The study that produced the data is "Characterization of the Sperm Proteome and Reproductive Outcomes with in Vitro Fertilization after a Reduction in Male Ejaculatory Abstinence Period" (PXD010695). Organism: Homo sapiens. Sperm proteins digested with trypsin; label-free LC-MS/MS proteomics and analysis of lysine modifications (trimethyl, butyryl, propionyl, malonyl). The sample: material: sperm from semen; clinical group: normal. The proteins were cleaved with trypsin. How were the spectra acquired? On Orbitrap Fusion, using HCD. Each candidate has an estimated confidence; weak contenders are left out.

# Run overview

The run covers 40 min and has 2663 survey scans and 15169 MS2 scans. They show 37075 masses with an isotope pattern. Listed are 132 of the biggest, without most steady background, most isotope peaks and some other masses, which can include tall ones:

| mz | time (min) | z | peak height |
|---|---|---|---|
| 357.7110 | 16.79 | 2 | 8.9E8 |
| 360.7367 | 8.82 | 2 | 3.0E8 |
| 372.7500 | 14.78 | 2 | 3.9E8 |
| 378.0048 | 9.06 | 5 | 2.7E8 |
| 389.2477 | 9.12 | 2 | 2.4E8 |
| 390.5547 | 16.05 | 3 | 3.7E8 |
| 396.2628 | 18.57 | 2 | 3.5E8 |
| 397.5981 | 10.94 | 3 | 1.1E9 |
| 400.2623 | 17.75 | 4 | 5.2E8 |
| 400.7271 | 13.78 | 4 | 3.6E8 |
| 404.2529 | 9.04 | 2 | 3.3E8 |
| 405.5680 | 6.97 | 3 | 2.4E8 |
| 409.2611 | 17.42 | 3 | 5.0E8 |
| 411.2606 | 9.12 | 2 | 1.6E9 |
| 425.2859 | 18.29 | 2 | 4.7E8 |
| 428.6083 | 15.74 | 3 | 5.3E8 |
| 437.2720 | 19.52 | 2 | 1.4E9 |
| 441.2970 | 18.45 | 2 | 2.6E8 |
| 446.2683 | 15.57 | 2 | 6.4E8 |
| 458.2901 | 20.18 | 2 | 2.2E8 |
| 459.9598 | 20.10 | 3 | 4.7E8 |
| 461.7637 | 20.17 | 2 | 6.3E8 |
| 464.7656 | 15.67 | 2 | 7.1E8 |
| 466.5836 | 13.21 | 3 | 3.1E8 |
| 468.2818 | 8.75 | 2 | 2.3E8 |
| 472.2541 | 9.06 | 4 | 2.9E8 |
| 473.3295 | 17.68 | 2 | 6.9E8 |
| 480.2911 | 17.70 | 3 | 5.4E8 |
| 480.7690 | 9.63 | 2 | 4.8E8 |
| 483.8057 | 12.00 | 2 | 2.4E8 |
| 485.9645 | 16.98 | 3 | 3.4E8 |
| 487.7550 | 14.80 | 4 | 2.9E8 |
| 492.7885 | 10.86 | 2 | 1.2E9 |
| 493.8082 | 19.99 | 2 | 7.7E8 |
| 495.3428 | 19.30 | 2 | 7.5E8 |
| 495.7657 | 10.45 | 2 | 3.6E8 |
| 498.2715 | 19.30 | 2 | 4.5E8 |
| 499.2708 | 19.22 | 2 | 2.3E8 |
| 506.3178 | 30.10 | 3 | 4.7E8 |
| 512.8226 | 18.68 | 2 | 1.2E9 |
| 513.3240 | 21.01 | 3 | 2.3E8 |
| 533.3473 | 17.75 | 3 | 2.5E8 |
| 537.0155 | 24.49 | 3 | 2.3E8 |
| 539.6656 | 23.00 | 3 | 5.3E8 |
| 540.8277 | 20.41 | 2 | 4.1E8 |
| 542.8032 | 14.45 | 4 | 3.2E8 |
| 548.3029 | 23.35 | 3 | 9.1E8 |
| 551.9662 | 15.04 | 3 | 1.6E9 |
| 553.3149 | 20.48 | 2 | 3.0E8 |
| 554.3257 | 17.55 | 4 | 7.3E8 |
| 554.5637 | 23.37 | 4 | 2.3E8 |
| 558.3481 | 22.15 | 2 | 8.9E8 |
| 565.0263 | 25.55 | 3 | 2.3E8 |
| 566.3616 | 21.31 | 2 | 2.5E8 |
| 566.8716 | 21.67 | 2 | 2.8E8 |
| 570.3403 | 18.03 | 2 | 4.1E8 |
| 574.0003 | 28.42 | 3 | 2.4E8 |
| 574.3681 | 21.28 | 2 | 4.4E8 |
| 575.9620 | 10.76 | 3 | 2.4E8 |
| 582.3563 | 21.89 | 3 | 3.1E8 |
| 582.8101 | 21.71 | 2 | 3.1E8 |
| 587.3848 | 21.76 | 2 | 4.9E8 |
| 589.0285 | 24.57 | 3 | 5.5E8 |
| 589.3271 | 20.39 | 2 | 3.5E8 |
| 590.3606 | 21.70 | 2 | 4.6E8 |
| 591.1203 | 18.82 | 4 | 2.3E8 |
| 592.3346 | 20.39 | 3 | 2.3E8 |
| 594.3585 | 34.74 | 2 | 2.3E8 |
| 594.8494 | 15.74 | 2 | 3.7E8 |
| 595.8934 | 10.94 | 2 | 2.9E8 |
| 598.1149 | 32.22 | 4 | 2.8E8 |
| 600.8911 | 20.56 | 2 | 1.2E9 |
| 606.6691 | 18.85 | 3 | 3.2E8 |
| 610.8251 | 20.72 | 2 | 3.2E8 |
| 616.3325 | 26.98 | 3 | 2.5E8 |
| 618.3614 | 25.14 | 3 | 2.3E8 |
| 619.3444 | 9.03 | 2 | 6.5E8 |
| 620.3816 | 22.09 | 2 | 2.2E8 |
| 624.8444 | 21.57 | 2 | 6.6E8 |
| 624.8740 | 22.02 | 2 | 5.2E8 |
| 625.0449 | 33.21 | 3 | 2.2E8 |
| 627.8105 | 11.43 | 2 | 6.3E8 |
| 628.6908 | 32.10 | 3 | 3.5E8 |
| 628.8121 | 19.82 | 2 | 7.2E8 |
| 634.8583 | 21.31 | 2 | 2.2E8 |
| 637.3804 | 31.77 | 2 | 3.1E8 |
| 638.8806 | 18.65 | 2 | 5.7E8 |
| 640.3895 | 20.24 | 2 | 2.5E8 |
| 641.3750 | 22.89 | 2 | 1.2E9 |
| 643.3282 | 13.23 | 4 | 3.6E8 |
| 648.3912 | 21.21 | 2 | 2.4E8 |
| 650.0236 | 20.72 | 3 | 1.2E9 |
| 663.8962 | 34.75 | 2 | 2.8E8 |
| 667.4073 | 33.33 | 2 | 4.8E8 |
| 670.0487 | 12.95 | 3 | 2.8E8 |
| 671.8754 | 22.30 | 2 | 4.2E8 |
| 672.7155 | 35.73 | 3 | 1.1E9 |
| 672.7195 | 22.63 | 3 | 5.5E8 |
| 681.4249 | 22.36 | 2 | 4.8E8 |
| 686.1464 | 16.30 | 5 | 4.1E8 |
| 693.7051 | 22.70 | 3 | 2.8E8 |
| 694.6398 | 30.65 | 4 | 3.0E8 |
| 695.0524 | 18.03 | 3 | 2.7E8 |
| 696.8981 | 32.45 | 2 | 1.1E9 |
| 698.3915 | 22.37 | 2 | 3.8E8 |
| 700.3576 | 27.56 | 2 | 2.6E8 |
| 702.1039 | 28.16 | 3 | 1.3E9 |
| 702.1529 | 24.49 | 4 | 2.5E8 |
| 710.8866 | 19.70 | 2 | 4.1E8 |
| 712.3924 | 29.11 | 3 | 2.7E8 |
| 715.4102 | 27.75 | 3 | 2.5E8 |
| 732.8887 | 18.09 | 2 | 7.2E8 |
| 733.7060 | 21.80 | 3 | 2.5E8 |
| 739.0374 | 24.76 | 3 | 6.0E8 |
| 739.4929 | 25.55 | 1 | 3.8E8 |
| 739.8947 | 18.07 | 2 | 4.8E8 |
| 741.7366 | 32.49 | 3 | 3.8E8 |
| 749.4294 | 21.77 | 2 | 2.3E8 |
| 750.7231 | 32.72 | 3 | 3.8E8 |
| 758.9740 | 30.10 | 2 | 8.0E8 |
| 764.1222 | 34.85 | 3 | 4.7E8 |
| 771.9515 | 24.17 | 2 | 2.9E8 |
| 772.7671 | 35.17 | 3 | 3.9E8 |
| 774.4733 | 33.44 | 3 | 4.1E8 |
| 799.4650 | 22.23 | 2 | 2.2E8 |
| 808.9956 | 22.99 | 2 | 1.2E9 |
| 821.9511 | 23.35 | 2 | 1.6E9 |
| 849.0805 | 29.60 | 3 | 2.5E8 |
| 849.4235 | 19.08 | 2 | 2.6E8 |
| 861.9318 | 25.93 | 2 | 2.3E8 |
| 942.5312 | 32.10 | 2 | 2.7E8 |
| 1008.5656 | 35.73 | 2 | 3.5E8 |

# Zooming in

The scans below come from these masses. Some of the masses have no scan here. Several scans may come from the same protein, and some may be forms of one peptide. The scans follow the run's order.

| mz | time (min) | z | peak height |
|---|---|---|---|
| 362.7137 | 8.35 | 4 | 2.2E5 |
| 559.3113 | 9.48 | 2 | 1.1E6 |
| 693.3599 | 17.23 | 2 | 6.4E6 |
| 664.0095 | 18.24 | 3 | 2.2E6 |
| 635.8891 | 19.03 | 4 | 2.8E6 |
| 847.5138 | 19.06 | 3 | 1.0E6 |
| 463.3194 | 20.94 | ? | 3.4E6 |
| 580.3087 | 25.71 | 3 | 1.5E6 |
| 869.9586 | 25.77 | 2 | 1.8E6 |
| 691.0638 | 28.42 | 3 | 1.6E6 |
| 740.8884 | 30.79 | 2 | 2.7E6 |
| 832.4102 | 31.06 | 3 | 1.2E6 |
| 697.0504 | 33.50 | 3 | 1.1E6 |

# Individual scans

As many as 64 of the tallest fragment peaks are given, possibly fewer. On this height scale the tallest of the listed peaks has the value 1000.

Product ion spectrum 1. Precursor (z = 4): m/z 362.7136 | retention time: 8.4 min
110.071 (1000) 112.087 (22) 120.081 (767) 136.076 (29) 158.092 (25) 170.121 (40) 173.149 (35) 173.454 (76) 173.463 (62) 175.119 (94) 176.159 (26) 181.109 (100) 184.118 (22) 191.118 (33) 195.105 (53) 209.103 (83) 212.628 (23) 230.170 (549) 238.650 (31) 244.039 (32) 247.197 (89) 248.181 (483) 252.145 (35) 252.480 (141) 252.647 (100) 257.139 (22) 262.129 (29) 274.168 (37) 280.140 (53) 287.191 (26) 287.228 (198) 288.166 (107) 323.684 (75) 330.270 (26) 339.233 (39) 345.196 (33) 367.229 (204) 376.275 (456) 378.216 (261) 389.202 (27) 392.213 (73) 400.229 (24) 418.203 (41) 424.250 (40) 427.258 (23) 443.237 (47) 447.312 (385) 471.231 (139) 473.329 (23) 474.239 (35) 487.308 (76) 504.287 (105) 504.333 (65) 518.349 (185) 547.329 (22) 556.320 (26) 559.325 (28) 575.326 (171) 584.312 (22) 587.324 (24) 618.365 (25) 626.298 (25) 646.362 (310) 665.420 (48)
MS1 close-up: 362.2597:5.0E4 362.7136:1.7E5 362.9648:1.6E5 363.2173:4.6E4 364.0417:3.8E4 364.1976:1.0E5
Likeliest peptide: (tmt)-HHAAHFAAK(tmt)
Conf.: confident, 99%
Source protein: Ankyrin repeat and EF-hand domain-containing protein 1 (ANKEF1, Q9NU02)
Annotated peaks:
y1: 376.275
y2: 447.312
y3: 518.349
y4: 665.420
b1: 367.229
b1++: 184.118
b2: 504.287
b2++: 252.647
b3: 575.326
b3++: 288.166
b4: 646.362
b4++: 323.684
b5++: 392.213
a1: 339.233
a3: 547.329
a4: 618.365
int HA-CO: 181.109
int HA: 209.103
int HAA: 280.140
immonium H: 110.071
immonium F: 120.081
intact tag: 230.170

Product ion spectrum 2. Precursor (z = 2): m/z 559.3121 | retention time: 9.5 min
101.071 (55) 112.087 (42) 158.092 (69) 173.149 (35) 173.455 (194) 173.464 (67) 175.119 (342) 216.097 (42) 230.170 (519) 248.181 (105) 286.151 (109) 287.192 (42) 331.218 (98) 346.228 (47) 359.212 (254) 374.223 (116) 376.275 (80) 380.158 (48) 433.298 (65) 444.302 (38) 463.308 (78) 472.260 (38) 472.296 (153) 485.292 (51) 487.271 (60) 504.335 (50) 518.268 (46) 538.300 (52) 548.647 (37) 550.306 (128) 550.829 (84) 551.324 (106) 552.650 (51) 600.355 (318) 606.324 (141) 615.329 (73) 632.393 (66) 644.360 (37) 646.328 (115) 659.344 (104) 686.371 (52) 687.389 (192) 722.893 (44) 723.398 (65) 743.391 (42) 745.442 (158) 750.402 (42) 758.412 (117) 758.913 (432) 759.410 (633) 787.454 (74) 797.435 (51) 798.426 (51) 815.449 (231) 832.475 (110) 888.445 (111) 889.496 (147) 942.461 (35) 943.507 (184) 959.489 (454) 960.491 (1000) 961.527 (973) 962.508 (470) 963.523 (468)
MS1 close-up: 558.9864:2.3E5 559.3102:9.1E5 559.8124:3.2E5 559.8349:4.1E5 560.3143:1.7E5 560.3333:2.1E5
Likeliest peptide: (tmt)-EIQSQQR
Conf.: confident, 99%
Source protein: Rho guanine nucleotide exchange factor 5 (ARHGEF5, Q12774)
Annotated peaks:
y1: 175.119
y4: 518.268
y5: 646.328
y6: 759.410
b1: 359.212
b2: 472.296
b3: 600.355
b4: 687.389
b5: 815.449
b6: 943.507
y1-NH3: 158.092
y2-NH3: 286.151
b5-H2O: 797.435
b5-NH3: 798.426
a1: 331.218
a2: 444.302
a5: 787.454
precursor-H2O++: 550.306
immonium Q: 101.071
immonium R-NH3: 112.087
intact tag: 230.170

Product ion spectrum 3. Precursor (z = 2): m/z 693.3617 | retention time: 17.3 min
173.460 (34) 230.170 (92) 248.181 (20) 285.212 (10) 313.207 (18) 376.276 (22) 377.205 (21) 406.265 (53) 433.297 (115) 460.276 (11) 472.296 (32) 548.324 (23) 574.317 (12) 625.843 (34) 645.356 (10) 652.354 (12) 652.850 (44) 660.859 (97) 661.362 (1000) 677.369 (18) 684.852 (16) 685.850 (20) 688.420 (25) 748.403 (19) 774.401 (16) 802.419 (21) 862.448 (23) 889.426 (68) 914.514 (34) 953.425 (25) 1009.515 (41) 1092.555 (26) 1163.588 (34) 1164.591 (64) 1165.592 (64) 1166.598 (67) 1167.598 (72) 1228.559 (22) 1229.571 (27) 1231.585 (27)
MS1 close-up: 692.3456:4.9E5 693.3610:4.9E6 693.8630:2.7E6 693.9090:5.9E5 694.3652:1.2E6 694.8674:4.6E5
Likeliest peptide: (tmt)-M(ox)FNAEN(deam)GK(tmt)
Conf.: fairly confident, 90%
Source protein: Transaldolase (TALDO1, P37837)
Annotated peaks:
y1: 376.276
y2: 433.297
y3: 548.324
y4: 677.369
y5: 748.403
y6: 862.448
y7: 1009.515
b1: 377.205
b6: 953.425
b2-CH4SO: 460.276
b3-CH4SO: 574.317
b4-CH4SO: 645.356
b5-CH4SO: 774.401
b6-CH4SO: 889.426
precursor-CH4SO++: 661.362
precursor-NH3++: 684.852
intact tag: 230.170

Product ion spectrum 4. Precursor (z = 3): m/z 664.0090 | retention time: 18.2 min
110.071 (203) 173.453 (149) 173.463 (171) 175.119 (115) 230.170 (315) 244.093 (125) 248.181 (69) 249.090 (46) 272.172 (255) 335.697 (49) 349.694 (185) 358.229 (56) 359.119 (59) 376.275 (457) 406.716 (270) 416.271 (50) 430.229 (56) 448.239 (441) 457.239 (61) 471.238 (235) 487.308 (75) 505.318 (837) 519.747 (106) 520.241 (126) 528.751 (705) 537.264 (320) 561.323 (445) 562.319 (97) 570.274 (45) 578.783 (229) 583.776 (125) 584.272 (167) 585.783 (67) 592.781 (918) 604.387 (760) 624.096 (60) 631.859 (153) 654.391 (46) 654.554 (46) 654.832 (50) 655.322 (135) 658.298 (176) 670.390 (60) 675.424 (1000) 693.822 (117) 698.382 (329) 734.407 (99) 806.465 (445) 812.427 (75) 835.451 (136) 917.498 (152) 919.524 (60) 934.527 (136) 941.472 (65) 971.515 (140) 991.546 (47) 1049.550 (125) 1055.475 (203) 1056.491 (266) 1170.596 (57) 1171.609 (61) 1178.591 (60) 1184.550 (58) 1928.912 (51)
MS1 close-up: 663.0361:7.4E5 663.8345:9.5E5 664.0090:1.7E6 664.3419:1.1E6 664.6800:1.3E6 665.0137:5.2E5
Likeliest peptide: (tmt)-W(diox)LHNEDQMAVEK(tmt)
Conf.: fairly confident, 90%
Source protein: Transaldolase (TALDO1, P37837)
Annotated peaks:
y1: 376.275
y2: 505.318
y3: 604.387
y4: 675.424
y5: 806.465
y6: 934.527
y7: 1049.550
y8: 1178.591
b1: 448.239
b2: 561.323
b3: 698.382
b3++: 349.694
b4: 812.427
b4++: 406.716
b5: 941.472
b5++: 471.238
b6: 1056.491
b6++: 528.751
b7: 1184.550
b7++: 592.781
b8++: 658.298
b9++: 693.822
y2-H2O: 487.308
y6-NH3: 917.498
b6-H2O++: 519.747
b6-NH3++: 520.241
b7-H2O++: 583.776
b7-NH3++: 584.272
a3: 670.390
int NE: 244.093
int NED: 359.119
immonium H: 110.071
intact tag: 230.170

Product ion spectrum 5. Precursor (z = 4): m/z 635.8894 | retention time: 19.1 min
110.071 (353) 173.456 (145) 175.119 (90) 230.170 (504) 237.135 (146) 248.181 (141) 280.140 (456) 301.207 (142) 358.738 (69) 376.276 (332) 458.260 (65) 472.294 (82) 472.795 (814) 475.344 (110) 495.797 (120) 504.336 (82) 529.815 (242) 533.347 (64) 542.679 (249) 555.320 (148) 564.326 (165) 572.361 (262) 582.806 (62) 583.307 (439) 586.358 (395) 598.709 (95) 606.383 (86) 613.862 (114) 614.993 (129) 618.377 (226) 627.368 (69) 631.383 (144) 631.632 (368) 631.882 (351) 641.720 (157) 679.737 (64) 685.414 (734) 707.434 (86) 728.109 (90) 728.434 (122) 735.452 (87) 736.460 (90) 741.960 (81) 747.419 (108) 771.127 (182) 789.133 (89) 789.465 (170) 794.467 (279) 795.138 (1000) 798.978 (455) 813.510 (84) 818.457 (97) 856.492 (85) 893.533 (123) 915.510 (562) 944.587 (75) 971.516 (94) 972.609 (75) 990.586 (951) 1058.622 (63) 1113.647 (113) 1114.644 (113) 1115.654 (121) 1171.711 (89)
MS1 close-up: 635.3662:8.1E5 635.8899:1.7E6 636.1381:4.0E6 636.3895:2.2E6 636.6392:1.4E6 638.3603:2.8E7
Likeliest peptide: (tmt)-EK(tmt)LDNLPK(tmt)PAENQK(tmt)
Conf.: confident, 99%
Source protein: Ankyrin repeat and EF-hand domain-containing protein 1 (ANKEF1, Q9NU02)
Annotated peaks:
y1: 376.276
y2: 504.336
y3: 618.377
y4: 747.419
y5: 818.457
y6: 915.510
y6++: 458.260
y8++: 685.414
y9++: 741.960
y10++: 798.978
y11++: 856.492
y13+++: 728.109
b2++: 358.738
b4: 944.587
b4++: 472.795
b5: 1058.622
b5++: 529.815
b6: 1171.711
b6++: 586.358
b8++: 813.510
b8+++: 542.679
b10+++: 598.709
b11+++: 641.720
b12+++: 679.737
precursor-H2O++++: 631.383
precursor-NH3++++: 631.632
intact tag: 230.170
precursor-NH3++++ M+1: 631.882

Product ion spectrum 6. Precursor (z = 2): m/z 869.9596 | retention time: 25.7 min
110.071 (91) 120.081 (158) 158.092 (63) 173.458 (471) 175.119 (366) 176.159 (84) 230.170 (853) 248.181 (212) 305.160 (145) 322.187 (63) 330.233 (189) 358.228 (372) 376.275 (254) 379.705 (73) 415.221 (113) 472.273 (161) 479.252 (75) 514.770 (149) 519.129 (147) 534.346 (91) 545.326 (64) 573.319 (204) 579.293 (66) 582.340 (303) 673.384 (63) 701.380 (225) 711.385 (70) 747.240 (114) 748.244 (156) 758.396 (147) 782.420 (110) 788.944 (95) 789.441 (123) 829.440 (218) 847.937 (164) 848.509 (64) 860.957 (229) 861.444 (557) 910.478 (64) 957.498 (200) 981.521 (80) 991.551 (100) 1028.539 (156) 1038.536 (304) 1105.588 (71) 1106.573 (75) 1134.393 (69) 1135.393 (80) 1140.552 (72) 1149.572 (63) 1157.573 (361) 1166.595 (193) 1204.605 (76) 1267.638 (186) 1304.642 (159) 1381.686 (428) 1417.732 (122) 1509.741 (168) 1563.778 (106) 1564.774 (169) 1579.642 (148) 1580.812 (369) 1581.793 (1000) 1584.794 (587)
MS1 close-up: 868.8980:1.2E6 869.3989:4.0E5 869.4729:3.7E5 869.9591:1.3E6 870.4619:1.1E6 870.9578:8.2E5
Likeliest peptide: (tmt)-QNTQGAQAEFLFR
Conf.: confident, 99%
Source protein: Rho guanine nucleotide exchange factor 5 (ARHGEF5, Q12774)
Annotated peaks:
y1: 175.119
y2: 322.187
y4: 582.340
y5: 711.385
y6: 782.420
y7: 910.478
y8: 981.521
y9: 1038.536
y10: 1166.595
y11: 1267.638
y12: 1381.686
b1: 358.228
b2: 472.273
b3: 573.319
b4: 701.380
b5: 758.396
b6: 829.440
b7: 957.498
b8: 1028.539
b9: 1157.573
b10: 1304.642
b11: 1417.732
b12: 1564.774
y1-NH3: 158.092
y2-NH3: 305.160
y10-NH3: 1149.572
b9-NH3: 1140.552
a1: 330.233
a3: 545.326
a4: 673.384
precursor-H2O++: 860.957
precursor-NH3++: 861.444
immonium F: 120.081
intact tag: 230.170

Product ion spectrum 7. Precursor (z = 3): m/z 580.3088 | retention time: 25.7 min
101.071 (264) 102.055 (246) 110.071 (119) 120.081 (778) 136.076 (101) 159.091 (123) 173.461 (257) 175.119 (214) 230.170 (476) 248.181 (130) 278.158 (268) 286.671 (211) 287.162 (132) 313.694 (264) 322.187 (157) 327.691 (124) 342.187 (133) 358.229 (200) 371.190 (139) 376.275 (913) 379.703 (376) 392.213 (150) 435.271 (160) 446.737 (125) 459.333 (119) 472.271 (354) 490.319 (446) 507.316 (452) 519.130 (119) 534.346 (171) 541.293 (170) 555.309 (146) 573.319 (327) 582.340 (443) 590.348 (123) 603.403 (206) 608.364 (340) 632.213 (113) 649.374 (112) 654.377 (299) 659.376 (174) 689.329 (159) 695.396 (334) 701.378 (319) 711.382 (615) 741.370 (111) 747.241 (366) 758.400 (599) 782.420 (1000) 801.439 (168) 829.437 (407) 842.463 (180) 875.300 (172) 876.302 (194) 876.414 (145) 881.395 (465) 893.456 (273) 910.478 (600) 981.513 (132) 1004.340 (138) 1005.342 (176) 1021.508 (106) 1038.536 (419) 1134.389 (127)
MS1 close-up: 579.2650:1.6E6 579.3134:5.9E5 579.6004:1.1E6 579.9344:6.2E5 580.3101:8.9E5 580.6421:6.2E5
Same neutral mass as scan 6, in a different charge state and at about the same time. Recurring here: scan 6's y1, y2, y4, y5, y6, y7, y8 and y9.
Likeliest peptide: (tmt)-QNTQGAQAEFLFR
Conf.: confident, 99%
Source protein: Rho guanine nucleotide exchange factor 5 (ARHGEF5, Q12774)
Annotated peaks:
y1: 175.119
y2: 322.187
y3: 435.271
y4: 582.340
y5: 711.382
y6: 782.420
y7: 910.478
y8: 981.513
y9: 1038.536
b1: 358.229
b2: 472.271
b3: 573.319
b4: 701.378
b5: 758.400
b6: 829.437
y7-NH3: 893.456
y7-H2O++: 446.737
y9-NH3: 1021.508
b3-H2O: 555.309
b5-NH3: 741.370
a6: 801.439
immonium Q: 101.071
immonium E: 102.055
immonium F: 120.081
intact tag: 230.170

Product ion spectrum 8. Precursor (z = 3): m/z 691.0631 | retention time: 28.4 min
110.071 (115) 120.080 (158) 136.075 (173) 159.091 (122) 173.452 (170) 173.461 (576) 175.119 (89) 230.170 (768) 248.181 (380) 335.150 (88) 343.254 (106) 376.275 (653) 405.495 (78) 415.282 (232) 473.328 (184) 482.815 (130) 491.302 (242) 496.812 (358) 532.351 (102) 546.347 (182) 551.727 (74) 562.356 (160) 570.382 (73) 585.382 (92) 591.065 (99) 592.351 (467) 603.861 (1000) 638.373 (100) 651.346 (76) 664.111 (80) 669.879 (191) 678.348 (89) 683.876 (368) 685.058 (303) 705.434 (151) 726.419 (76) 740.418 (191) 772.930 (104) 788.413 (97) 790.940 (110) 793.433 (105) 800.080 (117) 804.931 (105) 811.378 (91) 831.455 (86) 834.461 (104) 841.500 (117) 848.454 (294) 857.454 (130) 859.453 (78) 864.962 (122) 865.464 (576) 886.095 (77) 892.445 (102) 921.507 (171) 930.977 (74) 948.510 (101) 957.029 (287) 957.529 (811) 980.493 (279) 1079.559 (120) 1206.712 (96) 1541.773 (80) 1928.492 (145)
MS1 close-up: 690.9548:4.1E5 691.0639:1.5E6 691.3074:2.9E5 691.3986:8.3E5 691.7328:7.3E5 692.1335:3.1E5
Likeliest peptide: (tmt)-LK(tmt)EYVDC(cam)LTDK(tmt)
Conf.: confident, 99%
Source protein: Interferon-related developmental regulator 2 (IFRD2, Q12894)
Annotated peaks:
y1: 376.275
y2: 491.302
y3: 592.351
y4: 705.434
y5: 865.464
y6: 980.493
y7: 1079.559
y10++: 864.962
b1: 343.254
b3++: 415.282
b4++: 496.812
b5++: 546.347
b6: 1206.712
b6++: 603.861
b7++: 683.876
b8++: 740.418
b9++: 790.940
b10++: 848.454
precursor-H2O+++: 685.058
immonium Y: 136.075
intact tag: 230.170

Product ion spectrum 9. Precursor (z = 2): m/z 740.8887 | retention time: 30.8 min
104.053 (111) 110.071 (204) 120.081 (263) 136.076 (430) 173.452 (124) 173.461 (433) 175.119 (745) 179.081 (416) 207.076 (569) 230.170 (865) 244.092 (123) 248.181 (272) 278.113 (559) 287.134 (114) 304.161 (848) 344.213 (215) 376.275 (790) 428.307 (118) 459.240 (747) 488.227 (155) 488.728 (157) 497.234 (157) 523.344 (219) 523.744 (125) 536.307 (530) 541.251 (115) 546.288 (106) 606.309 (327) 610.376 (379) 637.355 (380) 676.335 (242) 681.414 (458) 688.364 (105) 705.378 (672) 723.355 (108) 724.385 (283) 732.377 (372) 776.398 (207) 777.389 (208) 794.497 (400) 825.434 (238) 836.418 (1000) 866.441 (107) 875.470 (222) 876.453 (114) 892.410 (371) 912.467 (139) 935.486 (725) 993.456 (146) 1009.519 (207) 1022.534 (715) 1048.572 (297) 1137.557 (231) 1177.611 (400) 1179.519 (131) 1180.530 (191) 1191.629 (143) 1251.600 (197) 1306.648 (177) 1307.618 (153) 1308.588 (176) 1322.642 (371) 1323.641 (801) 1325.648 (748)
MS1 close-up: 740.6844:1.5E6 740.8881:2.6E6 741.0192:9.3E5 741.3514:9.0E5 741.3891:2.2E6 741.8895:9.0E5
Likeliest peptide: (tmt)-NDFVMVLEER
Conf.: confident, 99%
Source protein: Ankyrin repeat and EF-hand domain-containing protein 1 (ANKEF1, Q9NU02)
Annotated peaks:
y1: 175.119
y2: 304.161
y4: 546.288
y6: 776.398
y7: 875.470
y8: 1022.534
y9: 1137.557
b1: 344.213
b2: 459.240
b3: 606.309
b4: 705.378
b5: 836.418
b6: 935.486
b7: 1048.572
b8: 1177.611
b9: 1306.648
y2-NH3: 287.134
precursor-NH3++: 732.377
immonium M: 104.053
immonium F: 120.081
intact tag: 230.170

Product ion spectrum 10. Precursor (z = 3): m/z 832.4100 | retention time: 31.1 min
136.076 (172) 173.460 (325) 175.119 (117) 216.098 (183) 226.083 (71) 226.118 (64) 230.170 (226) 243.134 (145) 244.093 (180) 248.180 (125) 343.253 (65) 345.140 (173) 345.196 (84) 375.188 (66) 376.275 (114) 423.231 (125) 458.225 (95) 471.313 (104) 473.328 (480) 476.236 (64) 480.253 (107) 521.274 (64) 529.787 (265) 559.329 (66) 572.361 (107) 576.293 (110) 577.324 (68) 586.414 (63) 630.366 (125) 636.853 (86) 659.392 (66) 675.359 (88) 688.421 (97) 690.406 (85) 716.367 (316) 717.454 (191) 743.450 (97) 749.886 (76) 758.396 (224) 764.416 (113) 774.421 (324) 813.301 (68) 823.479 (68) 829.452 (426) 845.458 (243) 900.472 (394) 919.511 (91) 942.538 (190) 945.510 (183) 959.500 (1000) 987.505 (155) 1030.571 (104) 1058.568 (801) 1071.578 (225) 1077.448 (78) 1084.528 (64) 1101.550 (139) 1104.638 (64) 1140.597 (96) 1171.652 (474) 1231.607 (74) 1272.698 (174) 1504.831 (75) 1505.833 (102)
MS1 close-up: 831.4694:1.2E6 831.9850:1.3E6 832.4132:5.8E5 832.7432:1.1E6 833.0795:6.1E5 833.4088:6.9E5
Likeliest peptide: (tmt)-EELDLLEC(cam)YNSPQVQC(cam)LR
Conf.: confident, 99%
Source protein: Rho guanine nucleotide exchange factor 5 (ARHGEF5, Q12774)
Annotated peaks:
y1: 175.119
y4: 576.293
y5: 675.359
y7: 900.472
y8: 987.505
y9: 1101.550
b4: 716.367
b5: 829.452
b6: 942.538
b7: 1071.578
b8: 1231.607
y9-NH3: 1084.528
immonium Y: 136.076
intact tag: 230.170

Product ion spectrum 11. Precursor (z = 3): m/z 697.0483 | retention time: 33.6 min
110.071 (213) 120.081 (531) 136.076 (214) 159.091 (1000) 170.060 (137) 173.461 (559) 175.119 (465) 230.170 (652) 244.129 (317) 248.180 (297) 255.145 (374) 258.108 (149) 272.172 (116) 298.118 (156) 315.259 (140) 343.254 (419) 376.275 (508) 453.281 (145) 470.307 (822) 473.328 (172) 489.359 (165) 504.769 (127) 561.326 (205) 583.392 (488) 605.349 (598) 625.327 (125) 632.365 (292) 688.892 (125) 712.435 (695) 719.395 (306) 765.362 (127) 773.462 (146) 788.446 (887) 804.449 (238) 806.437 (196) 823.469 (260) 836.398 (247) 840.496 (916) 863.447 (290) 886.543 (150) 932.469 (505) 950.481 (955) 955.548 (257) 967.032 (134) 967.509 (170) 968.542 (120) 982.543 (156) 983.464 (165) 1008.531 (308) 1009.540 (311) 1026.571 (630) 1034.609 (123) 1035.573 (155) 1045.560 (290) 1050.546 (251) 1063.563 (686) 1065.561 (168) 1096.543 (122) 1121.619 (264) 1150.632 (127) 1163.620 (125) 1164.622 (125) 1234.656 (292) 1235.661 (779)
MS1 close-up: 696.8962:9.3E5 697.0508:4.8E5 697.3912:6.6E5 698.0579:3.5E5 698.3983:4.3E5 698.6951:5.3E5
Likeliest peptide: (tmt)-LSMASSGSLWQEIPVVR
Conf.: confident, 99%
Source protein: Rho guanine nucleotide exchange factor 5 (ARHGEF5, Q12774)
Annotated peaks:
y1: 175.119
y4: 470.307
y5: 583.392
y6: 712.435
y7: 840.496
y8: 1026.571
b1: 343.254
b3: 561.326
b4: 632.365
b5: 719.395
b7: 863.447
b8: 950.481
b9: 1063.563
y4-NH3: 453.281
y7-NH3: 823.469
y8-NH3: 1009.540
b8-H2O: 932.469
b9-H2O: 1045.560
a1: 315.259
a9: 1035.573
int QE: 258.108
immonium W: 159.091
intact tag: 230.170

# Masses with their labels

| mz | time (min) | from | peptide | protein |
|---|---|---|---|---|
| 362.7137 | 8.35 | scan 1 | (tmt)-HHAAHFAAK(tmt) | ANKEF1 |
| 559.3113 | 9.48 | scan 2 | (tmt)-EIQSQQR | ARHGEF5 |
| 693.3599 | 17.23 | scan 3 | (tmt)-M(ox)FNAEN(deam)GK(tmt) | TALDO1 |
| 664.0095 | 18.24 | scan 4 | (tmt)-W(diox)LHNEDQMAVEK(tmt) | TALDO1 |
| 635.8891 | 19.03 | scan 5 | (tmt)-EK(tmt)LDNLPK(tmt)PAENQK(tmt) | ANKEF1 |
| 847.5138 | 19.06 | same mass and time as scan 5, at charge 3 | (tmt)-EK(tmt)LDNLPK(tmt)PAENQK(tmt) | ANKEF1 |
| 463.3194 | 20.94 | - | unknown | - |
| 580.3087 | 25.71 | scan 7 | (tmt)-QNTQGAQAEFLFR | ARHGEF5 |
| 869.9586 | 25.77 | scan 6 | (tmt)-QNTQGAQAEFLFR | ARHGEF5 |
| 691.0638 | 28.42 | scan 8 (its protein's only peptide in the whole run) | (tmt)-LK(tmt)EYVDC(cam)LTDK(tmt) | IFRD2 (rests on one peptide) |
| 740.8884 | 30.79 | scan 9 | (tmt)-NDFVMVLEER | ANKEF1 |
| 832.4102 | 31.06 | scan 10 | (tmt)-EELDLLEC(cam)YNSPQVQC(cam)LR | ARHGEF5 |
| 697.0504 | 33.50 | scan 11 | (tmt)-LSMASSGSLWQEIPVVR | ARHGEF5 |

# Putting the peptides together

- Scans 1, 5 and 9: 3 peptides of Ankyrin repeat and EF-hand domain-containing protein 1 (ANKEF1, Q9NU02). These scans cover residues 219-227, 357-366 and 645-658 of its 776 residues.
- Scans 2, 6, 7, 10 and 11: 4 peptides of Rho guanine nucleotide exchange factor 5 (ARHGEF5, Q12774). These scans cover residues 1108-1114, 1144-1160, 1471-1483 and 1502-1519 of its 1597 residues.
- Scans 3 and 4: 2 peptides of Transaldolase (TALDO1, P37837). These scans cover residues 296-307 and 330-337 of its 337 residues.